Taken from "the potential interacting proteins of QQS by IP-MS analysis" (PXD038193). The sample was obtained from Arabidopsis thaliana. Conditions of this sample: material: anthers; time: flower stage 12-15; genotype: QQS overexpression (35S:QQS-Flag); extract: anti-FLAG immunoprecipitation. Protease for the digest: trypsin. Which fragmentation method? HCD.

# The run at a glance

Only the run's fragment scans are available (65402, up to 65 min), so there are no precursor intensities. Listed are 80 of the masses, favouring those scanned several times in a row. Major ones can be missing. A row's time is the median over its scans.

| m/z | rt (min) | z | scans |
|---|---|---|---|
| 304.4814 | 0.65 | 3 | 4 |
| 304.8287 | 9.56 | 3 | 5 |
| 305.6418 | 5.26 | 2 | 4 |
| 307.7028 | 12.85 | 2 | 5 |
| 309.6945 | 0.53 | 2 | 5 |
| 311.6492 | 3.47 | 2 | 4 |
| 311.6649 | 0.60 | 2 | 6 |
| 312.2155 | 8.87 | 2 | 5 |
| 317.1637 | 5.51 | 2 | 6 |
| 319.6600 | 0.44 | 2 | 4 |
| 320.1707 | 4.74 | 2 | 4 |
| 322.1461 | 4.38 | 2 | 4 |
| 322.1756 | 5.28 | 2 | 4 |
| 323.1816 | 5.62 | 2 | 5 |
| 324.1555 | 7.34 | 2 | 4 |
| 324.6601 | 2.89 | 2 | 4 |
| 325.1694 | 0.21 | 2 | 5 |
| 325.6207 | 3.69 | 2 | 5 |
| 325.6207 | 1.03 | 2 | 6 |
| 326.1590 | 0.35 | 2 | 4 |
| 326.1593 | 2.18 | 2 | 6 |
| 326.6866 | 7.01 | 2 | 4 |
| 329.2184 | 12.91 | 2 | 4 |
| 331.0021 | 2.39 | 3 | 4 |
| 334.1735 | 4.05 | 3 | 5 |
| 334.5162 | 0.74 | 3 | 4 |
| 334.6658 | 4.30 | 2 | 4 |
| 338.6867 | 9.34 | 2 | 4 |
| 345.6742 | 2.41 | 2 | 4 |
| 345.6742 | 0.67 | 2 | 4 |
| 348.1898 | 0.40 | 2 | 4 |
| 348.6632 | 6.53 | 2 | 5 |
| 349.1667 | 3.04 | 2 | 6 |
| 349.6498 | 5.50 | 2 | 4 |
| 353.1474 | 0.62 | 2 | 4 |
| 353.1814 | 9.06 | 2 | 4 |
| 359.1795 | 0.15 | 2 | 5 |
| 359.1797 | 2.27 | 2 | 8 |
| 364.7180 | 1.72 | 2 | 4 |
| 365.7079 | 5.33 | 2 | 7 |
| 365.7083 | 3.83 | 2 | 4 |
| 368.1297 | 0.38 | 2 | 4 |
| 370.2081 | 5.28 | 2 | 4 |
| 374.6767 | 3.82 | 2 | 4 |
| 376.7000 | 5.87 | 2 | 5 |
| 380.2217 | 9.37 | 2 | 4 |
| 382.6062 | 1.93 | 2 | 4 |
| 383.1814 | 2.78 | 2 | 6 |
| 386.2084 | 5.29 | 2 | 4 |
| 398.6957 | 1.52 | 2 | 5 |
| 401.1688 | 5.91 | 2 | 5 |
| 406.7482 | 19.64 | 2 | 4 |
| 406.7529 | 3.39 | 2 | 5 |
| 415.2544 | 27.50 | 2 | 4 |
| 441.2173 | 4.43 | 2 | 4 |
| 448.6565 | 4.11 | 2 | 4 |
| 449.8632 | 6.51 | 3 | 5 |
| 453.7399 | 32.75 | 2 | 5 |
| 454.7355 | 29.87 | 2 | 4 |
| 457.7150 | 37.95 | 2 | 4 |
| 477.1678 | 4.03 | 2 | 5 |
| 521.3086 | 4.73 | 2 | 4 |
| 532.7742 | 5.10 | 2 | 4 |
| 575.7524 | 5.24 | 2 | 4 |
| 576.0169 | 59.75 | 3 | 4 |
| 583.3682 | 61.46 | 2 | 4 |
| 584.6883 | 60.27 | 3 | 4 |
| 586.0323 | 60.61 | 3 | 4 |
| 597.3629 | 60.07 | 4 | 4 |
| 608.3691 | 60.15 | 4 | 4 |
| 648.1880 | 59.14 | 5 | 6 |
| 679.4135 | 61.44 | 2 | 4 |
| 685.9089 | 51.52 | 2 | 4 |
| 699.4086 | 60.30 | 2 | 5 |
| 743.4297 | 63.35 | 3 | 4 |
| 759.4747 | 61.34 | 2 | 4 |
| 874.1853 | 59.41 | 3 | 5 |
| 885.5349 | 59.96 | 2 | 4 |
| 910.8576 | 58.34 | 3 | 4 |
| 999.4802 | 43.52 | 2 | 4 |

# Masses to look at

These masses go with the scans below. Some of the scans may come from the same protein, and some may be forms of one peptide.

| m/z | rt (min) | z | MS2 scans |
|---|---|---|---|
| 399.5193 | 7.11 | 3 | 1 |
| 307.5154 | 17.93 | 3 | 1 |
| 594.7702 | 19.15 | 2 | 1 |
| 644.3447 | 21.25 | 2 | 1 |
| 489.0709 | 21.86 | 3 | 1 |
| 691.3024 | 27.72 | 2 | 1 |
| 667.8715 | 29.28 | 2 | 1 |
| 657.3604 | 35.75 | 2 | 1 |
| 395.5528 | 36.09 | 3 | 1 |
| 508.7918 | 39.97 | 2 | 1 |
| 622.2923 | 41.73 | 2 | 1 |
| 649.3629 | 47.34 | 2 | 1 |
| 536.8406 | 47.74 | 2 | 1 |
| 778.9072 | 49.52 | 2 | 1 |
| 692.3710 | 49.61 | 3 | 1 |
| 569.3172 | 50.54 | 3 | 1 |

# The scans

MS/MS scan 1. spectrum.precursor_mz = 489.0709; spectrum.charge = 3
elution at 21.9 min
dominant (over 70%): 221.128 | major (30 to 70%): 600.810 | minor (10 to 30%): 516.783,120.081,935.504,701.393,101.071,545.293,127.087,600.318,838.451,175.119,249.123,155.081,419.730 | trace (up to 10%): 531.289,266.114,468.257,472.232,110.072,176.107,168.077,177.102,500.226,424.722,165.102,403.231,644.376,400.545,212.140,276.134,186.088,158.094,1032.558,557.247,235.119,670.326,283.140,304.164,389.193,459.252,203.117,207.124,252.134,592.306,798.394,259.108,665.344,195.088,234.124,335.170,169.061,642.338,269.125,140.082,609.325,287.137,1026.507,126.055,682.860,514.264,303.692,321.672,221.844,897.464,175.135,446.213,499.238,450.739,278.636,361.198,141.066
Sequence: not identified
A peptide near this m/z would explain some peaks: TFQGPPHGIQVER, 3+, precursor 489.26. Ions: y1 175.119, b2 249.123, y2 304.164, y3 403.231, y4 531.289, y5 644.376, y6 701.393, y7 838.451, y8 935.504, y9 1032.558

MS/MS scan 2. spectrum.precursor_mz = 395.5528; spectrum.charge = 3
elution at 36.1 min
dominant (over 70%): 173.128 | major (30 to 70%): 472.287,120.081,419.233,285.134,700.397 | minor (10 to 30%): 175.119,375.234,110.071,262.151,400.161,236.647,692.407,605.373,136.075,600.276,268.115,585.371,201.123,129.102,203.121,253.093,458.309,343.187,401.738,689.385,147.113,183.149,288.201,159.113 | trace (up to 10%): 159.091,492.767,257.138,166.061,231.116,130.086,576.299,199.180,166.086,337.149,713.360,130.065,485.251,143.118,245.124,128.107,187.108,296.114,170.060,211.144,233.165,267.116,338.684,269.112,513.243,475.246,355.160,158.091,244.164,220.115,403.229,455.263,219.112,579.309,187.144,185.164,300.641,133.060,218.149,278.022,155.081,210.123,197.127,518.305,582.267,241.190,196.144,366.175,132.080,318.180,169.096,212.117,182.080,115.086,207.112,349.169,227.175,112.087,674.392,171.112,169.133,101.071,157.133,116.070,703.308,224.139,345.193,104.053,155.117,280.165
Sequence: SIFHDLPISR
Confidence: 0.99
Also possible: none in contention
From: hypothetical protein (At3g20680, A0A384KMG1)
Ions assigned:
110.071,imm H
112.087,imm R-NH3
120.081,imm F
158.091,y1-NH3
173.128,a2
175.119,y1
183.149,internal LP-CO
201.123,b2
211.144,internal LP
236.647,y4^2
245.124,y2-NH3
253.093,internal HD
257.138,internal FH-CO
262.151,y2
285.134,internal FH
300.641,b5^2
366.175,internal HDL
375.234,y3
400.161,internal FHD
419.233,y7^2
455.263,y4-NH3
472.287,y4
485.251,b4
492.767,y8^2
513.243,internal IFHD
582.267,b5-H2O
585.371,y5
600.276,b5
700.397,y6
713.360,b6

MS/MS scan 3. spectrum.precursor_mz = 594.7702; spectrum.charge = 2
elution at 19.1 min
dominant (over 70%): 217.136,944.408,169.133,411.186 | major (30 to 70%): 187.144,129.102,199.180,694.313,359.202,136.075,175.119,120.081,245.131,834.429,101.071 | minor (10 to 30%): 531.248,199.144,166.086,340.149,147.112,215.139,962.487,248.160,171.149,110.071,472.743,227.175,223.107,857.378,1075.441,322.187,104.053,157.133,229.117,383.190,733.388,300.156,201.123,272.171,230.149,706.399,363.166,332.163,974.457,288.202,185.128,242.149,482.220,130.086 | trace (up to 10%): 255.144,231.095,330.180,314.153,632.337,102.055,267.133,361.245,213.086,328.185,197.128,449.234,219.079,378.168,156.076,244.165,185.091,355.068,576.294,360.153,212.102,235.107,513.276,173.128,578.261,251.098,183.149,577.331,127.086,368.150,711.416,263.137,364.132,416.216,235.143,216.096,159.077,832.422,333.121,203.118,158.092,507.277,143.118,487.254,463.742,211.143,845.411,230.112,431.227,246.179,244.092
Sequence: IMSYYGDSPR
Confidence: 0.99
Also possible: none in contention
From: 4-hydroxy-3-methylbut-2-en-1-yl diphosphate synthase (ferredoxin), chloroplastic (ISPG, F4K0E8)
Ions assigned:
104.053,imm M
136.075,imm Y
158.092,y1-NH3
175.119,y1
217.136,a2
245.131,b2
255.144,y2-NH3
272.171,y2
314.153,b3-H2O
332.163,b3
359.202,y3
531.248,y5
694.313,y6
857.378,y7
944.408,y8
1075.441,y9

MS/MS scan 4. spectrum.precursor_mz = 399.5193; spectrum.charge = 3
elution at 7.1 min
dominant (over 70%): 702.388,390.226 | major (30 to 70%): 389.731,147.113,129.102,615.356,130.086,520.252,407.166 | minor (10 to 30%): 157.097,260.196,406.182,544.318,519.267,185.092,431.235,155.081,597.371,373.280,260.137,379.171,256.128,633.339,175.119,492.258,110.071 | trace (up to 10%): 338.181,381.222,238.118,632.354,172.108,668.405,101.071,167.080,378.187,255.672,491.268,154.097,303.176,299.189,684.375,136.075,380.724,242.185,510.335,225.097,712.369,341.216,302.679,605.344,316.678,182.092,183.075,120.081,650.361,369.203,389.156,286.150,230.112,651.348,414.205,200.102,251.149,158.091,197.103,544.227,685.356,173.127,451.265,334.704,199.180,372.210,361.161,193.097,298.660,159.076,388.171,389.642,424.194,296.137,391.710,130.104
Sequence: not identified
A peptide near this m/z would explain some peaks: QASHLLK, 2+, precursor 398.74. Ions: y1 147.113, b2 200.102, y2 260.196, y3 373.280, b4 424.194, y5 597.371, b6 650.361, y6 668.405

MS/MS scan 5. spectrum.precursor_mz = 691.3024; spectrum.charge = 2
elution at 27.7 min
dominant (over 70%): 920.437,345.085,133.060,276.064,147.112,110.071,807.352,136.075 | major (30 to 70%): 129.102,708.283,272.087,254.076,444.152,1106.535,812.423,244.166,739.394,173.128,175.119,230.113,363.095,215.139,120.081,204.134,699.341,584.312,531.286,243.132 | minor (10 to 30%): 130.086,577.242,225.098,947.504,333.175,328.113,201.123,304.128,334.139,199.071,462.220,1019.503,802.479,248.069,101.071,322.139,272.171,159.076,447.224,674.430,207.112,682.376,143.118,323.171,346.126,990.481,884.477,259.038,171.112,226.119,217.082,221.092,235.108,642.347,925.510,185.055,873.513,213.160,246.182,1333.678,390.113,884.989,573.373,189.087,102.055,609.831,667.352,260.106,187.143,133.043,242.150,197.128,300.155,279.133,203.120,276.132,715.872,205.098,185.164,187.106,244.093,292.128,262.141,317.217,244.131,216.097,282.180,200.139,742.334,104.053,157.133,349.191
Sequence: DC(cam)SVLVMDEADK
Confidence: 0.99
Also possible: none in contention
From: DEAD-box ATP-dependent RNA helicase 8 (RH8, Q8RXK6)
Ions assigned:
102.055,imm E
104.053,imm M
129.102,y1-H2O
130.086,y1-NH3
133.043,imm C(cam)
147.112,y1
244.131,y2-H2O
248.069,a2
262.141,y2
276.064,b2
333.175,y3
345.085,b3-H2O
363.095,b3
444.152,b4-H2O
462.220,y4
577.242,y5
708.283,y6
807.352,y7
920.437,y8
1019.503,y9
1106.535,y10

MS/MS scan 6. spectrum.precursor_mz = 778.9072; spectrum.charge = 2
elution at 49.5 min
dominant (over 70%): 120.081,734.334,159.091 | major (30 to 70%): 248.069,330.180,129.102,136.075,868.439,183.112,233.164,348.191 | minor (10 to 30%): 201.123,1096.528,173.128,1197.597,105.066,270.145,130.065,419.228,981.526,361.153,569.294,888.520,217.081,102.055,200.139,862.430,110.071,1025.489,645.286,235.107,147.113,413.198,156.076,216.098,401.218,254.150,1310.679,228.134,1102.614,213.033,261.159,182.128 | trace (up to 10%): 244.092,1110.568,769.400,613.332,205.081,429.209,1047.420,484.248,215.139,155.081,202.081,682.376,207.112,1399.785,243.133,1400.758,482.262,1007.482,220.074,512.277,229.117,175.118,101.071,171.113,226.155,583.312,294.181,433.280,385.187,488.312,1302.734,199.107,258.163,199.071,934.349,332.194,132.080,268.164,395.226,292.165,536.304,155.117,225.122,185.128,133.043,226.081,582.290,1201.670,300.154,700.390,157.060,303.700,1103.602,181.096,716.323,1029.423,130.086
Sequence: ISFIAYKPPSFTDA
Confidence: 0.99
Also possible: none in contention
From: Ribulose bisphosphate carboxylase small subunit 1B, chloroplastic (RBCS-1B, P10796)
Ions assigned:
120.081,imm F
136.075,imm Y
173.128,a2
183.112,b2-H2O
201.123,b2
205.081,y2
330.180,b3-H2O
332.194,internal FIA
348.191,b3
419.228,internal SFIA
429.209,internal PPSF
645.286,internal PPSFTD
716.323,y7-H2O
734.334,y7
862.430,y8
1007.482,y9-H2O
1025.489,y9
1096.528,y10

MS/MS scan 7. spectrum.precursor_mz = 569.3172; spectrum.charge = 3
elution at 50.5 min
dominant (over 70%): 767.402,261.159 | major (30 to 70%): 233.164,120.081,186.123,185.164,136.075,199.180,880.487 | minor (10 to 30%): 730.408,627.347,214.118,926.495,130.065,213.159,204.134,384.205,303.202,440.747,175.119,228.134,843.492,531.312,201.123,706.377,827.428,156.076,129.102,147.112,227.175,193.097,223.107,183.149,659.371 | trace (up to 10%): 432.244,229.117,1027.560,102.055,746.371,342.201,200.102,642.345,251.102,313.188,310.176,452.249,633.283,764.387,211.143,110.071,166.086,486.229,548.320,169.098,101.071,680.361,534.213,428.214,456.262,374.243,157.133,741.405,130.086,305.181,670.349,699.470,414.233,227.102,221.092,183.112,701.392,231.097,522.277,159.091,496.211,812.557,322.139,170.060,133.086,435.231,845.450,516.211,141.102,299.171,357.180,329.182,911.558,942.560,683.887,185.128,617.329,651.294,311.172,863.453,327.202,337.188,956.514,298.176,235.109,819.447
Sequence: LVSYATEVIAQVEVGK
Confidence: 0.99
Also possible: none in contention
From: hypothetical protein (At1g56580, A0A178WAJ6)
Ions assigned:
101.071,imm Q
102.055,imm E
129.102,y1-H2O
130.086,y1-NH3
136.075,imm Y
147.112,y1
185.164,a2
186.123,y2-H2O
204.134,y2
213.159,b2
299.171,internal AQV
303.202,y3
313.188,internal IAQ
322.139,internal SYA
342.201,internal EVI
414.233,y4-H2O
428.214,internal AQVE
432.244,y4
531.312,y5
617.329,b6-H2O
642.345,y6-NH3
659.371,y6
730.408,y7
746.371,b7-H2O
764.387,b7
843.492,y8
863.453,b8
942.560,y9

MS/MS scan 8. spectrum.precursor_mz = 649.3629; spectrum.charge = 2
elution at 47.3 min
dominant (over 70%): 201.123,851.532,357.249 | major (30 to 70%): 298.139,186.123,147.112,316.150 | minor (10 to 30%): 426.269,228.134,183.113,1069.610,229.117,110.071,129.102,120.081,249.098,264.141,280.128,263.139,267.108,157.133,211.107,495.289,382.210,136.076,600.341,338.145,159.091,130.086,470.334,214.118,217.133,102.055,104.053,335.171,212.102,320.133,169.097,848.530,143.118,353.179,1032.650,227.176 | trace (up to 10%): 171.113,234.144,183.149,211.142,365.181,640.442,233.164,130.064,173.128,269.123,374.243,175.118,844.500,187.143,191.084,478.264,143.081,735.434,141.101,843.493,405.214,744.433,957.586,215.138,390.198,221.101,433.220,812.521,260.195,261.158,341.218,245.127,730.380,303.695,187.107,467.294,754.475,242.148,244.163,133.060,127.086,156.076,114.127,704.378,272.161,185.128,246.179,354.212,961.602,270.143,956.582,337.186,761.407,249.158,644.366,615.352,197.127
Sequence: EVSMPNGLLPLK
Confidence: 0.99
Also possible: none in contention
From: hypothetical protein (At1g56580, A0A178WAJ6)
Ions assigned:
102.055,a1
104.053,imm M
129.102,y1-H2O
130.086,y1-NH3
147.112,y1
201.123,a2
211.107,b2-H2O
229.117,b2
260.195,y2
269.123,internal PNG
298.139,b3-H2O
316.150,b3
357.249,y3
382.210,internal PNGL
426.269,y8^2
470.334,y4
495.289,internal PNGLL
640.442,y6
754.475,y7
851.532,y8
1069.610,y10

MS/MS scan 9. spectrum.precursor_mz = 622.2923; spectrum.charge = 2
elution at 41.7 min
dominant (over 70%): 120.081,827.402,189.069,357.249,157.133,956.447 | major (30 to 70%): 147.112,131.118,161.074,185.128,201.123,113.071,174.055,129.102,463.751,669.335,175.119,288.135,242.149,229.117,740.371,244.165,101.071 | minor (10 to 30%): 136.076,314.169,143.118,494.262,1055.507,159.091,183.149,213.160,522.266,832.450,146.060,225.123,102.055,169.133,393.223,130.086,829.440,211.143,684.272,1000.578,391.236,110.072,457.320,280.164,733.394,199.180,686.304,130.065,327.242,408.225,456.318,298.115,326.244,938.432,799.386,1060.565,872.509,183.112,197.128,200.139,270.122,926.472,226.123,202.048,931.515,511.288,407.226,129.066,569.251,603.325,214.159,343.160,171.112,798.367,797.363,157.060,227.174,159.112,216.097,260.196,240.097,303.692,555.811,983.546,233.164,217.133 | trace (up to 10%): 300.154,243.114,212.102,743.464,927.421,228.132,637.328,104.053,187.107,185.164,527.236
Sequence: GMVESAFEFAR
Confidence: 0.99
Also possible: none in contention
From: 4-hydroxy-3-methylbut-2-en-1-yl diphosphate synthase (ferredoxin), chloroplastic (ISPG, F4K0E8)
Ions assigned:
102.055,imm E
104.053,imm M
120.081,imm F
161.074,a2
175.119,y1
189.069,b2
288.135,b3
393.223,y3
522.266,y4
669.335,y5
740.371,y6
827.402,y7
938.432,y8-H2O
956.447,y8
1055.507,y9

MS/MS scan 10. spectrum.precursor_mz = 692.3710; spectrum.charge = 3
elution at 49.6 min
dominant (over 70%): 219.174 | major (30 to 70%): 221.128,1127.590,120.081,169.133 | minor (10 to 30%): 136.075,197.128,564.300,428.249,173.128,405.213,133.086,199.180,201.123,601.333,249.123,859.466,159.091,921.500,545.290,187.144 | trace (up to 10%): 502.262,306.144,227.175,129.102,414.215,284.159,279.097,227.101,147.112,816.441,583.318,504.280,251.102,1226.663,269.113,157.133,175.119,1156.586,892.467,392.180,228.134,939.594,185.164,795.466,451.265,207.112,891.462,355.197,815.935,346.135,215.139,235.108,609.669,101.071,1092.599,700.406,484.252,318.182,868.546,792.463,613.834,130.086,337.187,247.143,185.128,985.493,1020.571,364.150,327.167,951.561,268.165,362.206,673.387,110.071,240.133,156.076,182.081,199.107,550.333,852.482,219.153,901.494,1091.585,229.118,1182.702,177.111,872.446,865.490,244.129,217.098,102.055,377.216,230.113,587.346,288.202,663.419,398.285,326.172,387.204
Sequence: TFPVSAFVVPEVEKPATEK
Confidence: 0.90
Also possible: none in contention
From: hypothetical protein (At1g56580, A0A178WAJ6)
Ions assigned:
102.055,imm E
120.081,imm F
129.102,y1-H2O
130.086,y1-NH3
147.112,y1
221.128,a2
249.123,b2
284.159,internal PVS
306.144,internal SAF
318.182,a3
326.172,internal VPE
337.187,internal EKP-H2O
355.197,internal EKP
405.213,internal VSAF
502.262,internal PVSAF
545.290,y5
564.300,y10^2
601.333,internal PVSAFV
609.669,y17^3
613.834,y11^2
673.387,y6
815.935,y15^2
816.441,y15^2 13C
901.494,y8
1127.590,y10
1226.663,y11

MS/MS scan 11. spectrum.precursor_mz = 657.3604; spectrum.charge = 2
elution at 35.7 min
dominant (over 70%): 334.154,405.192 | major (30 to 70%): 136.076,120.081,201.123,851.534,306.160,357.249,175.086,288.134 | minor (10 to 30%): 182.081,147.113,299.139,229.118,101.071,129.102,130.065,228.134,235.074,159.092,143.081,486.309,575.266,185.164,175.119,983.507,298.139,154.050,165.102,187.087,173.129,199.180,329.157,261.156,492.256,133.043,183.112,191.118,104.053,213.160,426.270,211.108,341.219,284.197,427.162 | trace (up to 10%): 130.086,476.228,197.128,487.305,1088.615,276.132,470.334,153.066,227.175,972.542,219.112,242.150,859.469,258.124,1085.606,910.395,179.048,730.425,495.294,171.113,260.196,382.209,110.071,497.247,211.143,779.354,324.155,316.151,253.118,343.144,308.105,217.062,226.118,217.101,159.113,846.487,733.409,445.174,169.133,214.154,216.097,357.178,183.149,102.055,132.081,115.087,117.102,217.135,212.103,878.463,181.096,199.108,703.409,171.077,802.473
Against scan 8, the neutral mass is about 16.00 Da heavier. The peaks in common include that scan's b2, b3, y1, y2, y3, y4, y8 and y8^2. Shifted by that mass: scan 8's y10 to 1085.606.
Sequence: EVSM(ox)PNGLLPLK
Confidence: 0.99
Also possible: none in contention
From: hypothetical protein (At1g56580, A0A178WAJ6)
Ions assigned:
102.055,a1
104.053,imm M
129.102,y1-H2O
130.086,y1-NH3
147.113,y1
201.123,a2
211.108,b2-H2O
229.118,b2
260.196,y2
284.197,internal GLL
298.139,b3-H2O
316.151,b3
357.249,y3
382.209,internal PNGL
426.270,y8^2
445.174,b4-H2O
470.334,y4
495.294,internal PNGLL
851.534,y8
1085.606,y10

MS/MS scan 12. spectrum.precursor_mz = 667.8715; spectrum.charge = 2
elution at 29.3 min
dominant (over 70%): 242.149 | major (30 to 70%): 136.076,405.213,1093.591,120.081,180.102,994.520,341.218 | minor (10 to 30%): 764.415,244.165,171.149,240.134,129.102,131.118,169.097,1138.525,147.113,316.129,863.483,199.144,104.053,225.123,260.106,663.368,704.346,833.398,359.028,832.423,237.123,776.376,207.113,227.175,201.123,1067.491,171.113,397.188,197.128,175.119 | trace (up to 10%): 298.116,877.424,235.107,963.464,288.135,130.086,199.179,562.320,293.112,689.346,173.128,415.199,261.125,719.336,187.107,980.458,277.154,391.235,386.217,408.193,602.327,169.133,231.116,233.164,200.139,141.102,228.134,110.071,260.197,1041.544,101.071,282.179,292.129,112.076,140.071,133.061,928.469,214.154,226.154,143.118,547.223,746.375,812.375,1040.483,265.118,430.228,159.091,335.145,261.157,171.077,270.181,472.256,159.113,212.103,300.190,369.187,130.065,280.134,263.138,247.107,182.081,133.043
Sequence: IQVMVTTGGTSLK
Confidence: 0.99
Also possible: none in contention
From: DEAD-box ATP-dependent RNA helicase 8 (RH8, Q8RXK6)
Ions assigned:
101.071,imm Q
104.053,imm M
129.102,y1-H2O
130.086,y1-NH3
147.113,y1
214.154,a2
225.123,b2-NH3
242.149,b2
260.197,y2
341.218,b3
472.256,b4
562.320,y6
602.327,y12-H2O^2
663.368,y7
764.415,y8
863.483,y9
994.520,y10
1093.591,y11
Probably co-isolated: VVASFEGNFPNR, 2+, precursor 668.84. Ions: y1 175.119, b2 199.144, b3 270.181, y3 386.217, y6 704.346, y8 980.458, y9 1067.491, y10 1138.525

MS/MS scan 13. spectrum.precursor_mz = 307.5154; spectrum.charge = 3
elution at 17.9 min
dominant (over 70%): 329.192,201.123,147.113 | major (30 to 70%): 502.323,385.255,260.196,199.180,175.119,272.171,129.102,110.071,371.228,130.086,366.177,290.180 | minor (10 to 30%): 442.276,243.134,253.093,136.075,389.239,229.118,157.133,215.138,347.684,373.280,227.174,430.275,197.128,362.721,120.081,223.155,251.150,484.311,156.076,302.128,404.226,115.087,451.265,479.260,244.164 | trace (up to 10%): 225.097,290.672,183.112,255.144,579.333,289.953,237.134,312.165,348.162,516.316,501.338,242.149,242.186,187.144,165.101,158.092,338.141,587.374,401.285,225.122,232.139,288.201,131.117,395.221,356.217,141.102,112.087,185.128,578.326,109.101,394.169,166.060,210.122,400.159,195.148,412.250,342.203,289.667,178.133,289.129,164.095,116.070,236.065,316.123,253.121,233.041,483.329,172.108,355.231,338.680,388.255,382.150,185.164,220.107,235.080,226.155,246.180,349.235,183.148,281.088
Sequence: ILDHIPGR
Confidence: 0.99
Also possible: none in contention
From: Alanine aminotransferase 2, mitochondrial (ALAAT2, Q9LDV4)
Ions assigned:
110.071,imm H
112.087,imm R-NH3
158.092,y1-NH3
165.101,y3^2
175.119,y1
199.180,a2
227.174,b2
232.139,y2
312.165,y3-NH3
329.192,y3
338.680,y6-H2O^2
342.203,b3
347.684,y6^2
366.177,internal LDH
395.221,y7-H2O^2
404.226,y7^2
442.276,y4
451.265,a4
479.260,b4
579.333,y5

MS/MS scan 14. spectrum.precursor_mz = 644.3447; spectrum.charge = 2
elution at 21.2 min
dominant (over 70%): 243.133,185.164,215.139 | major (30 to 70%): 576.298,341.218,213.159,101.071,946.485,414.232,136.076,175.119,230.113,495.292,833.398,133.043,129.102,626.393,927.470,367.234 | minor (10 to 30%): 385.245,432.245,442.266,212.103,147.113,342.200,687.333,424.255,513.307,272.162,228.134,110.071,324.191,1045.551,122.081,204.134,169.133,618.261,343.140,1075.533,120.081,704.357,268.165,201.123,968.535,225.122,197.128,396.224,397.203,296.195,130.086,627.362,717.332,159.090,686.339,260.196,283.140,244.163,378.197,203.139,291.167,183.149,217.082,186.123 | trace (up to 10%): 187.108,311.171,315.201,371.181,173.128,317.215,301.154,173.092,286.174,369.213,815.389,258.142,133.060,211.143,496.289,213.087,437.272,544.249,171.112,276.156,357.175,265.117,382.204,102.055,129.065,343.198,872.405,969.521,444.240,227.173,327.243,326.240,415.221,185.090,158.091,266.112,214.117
Sequence: ELVLEQPTSSGK
Confidence: 0.99
Also possible: none in contention
From: hypothetical protein (At1g56580, A0A178WAJ6)
Ions assigned:
101.071,imm Q
102.055,a1
129.102,y1-H2O
130.086,y1-NH3
147.113,y1
186.123,y2-H2O
187.108,y2-NH3
204.134,y2
215.139,a2
225.122,b2-H2O
243.133,b2
291.167,y3
324.191,b3-H2O
342.200,b3
378.197,y4
437.272,b4-H2O
576.298,y6
686.339,y7-H2O
687.333,y7-NH3
704.357,y7
815.389,y8-H2O
833.398,y8
946.485,y9
1045.551,y10

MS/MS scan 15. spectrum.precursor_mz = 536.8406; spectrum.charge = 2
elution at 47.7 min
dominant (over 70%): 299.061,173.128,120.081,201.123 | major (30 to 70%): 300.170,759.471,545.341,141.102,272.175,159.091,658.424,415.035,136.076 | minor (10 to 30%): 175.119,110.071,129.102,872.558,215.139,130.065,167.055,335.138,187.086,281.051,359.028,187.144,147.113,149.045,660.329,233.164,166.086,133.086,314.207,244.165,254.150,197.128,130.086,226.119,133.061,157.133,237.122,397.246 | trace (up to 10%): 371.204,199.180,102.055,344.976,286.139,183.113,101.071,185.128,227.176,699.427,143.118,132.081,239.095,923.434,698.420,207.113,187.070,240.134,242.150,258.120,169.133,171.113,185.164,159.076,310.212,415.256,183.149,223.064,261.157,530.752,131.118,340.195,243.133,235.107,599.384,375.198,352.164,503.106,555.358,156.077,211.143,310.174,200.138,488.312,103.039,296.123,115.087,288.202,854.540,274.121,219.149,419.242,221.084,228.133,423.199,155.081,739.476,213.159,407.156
Sequence: SLLTLGTVIR
Confidence: 0.99
Also possible: none in contention
From: Kinesin-like protein KIN-7E (KIN7E, F4IGL2) (or a close relative)
Ions assigned:
173.128,a2
175.119,y1
183.113,b2-H2O
201.123,b2
288.202,y2
314.207,b3
397.246,b4-H2O
415.256,b4
545.341,y5
658.424,y6
759.471,y7
854.540,y8-H2O
872.558,y8

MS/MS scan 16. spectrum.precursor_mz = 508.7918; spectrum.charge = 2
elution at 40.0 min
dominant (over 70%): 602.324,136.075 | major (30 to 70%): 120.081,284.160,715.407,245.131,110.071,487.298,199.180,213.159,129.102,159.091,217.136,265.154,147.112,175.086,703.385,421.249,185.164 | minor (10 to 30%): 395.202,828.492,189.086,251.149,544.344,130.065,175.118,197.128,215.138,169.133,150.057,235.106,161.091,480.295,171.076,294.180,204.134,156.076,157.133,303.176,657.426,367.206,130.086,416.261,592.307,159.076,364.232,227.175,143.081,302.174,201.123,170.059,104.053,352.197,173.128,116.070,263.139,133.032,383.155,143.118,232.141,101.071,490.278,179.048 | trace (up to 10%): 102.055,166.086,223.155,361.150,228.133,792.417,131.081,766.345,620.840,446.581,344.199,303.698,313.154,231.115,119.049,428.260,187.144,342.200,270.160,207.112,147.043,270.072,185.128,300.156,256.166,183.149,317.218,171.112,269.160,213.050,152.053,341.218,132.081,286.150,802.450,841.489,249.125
Sequence: STLLDALAGR
Confidence: 0.90
Also possible: STLIDALAGR, 0.10
Mass alone cannot separate the I and L versions.
From: ABC transporter G family member 13 (ABCG13, Q9C8J8) (or a close relative)
Ions assigned (first sequence):
161.091,a2
171.076,b2-H2O
175.118,y1
189.086,b2
232.141,y2
256.166,internal ALA
284.160,b3-H2O
286.150,y3-NH3
300.156,internal LDA
302.174,b3
303.176,y3
342.200,internal LLD
416.261,y4
487.298,y5
602.324,y6
715.407,y7
828.492,y8

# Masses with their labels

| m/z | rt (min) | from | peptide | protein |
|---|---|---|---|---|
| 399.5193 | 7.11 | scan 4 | unlabelled | - |
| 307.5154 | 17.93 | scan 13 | ILDHIPGR | ALAAT2 |
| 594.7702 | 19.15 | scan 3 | IMSYYGDSPR | ISPG |
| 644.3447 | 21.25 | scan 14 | ELVLEQPTSSGK | hypothetical protein (A0A178WAJ6) |
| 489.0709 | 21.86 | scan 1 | unlabelled | - |
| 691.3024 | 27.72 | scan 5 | DC(cam)SVLVMDEADK | RH8 |
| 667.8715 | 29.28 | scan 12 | IQVMVTTGGTSLK | RH8 |
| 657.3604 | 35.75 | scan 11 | EVSM(ox)PNGLLPLK | hypothetical protein (A0A178WAJ6) |
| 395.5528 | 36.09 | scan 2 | SIFHDLPISR | hypothetical protein (A0A384KMG1) |
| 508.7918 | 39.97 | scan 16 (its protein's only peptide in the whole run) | STLLDALAGR | ABCG13 (or a close relative) (rests on one peptide) |
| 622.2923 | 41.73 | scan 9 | GMVESAFEFAR | ISPG |
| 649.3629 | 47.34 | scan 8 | EVSMPNGLLPLK | hypothetical protein (A0A178WAJ6) |
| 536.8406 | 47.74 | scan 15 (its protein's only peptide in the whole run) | SLLTLGTVIR | KIN7E (or a close relative) (rests on one peptide) |
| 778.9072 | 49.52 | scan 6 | ISFIAYKPPSFTDA | RBCS-1B |
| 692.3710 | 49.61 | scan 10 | TFPVSAFVVPEVEKPATEK | hypothetical protein (A0A178WAJ6) |
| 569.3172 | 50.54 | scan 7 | LVSYATEVIAQVEVGK | hypothetical protein (A0A178WAJ6) |

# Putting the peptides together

- Scans 3 and 9: 2 peptides of 4-hydroxy-3-methylbut-2-en-1-yl diphosphate synthase (ferredoxin), chloroplastic (ISPG, F4K0E8). These scans cover residues 246-266 of its 741 residues.
- Scans 5 and 12: 2 peptides of DEAD-box ATP-dependent RNA helicase 8 (RH8, Q8RXK6). These scans cover residues 228-240 and 273-284 of its 505 residues.
- Scans 7, 8, 10, 11 and 14: 4 peptides of hypothetical protein (At1g56580, A0A178WAJ6). These scans cover residues 31-42, 74-89, 109-120 and 132-150 of its 166 residues.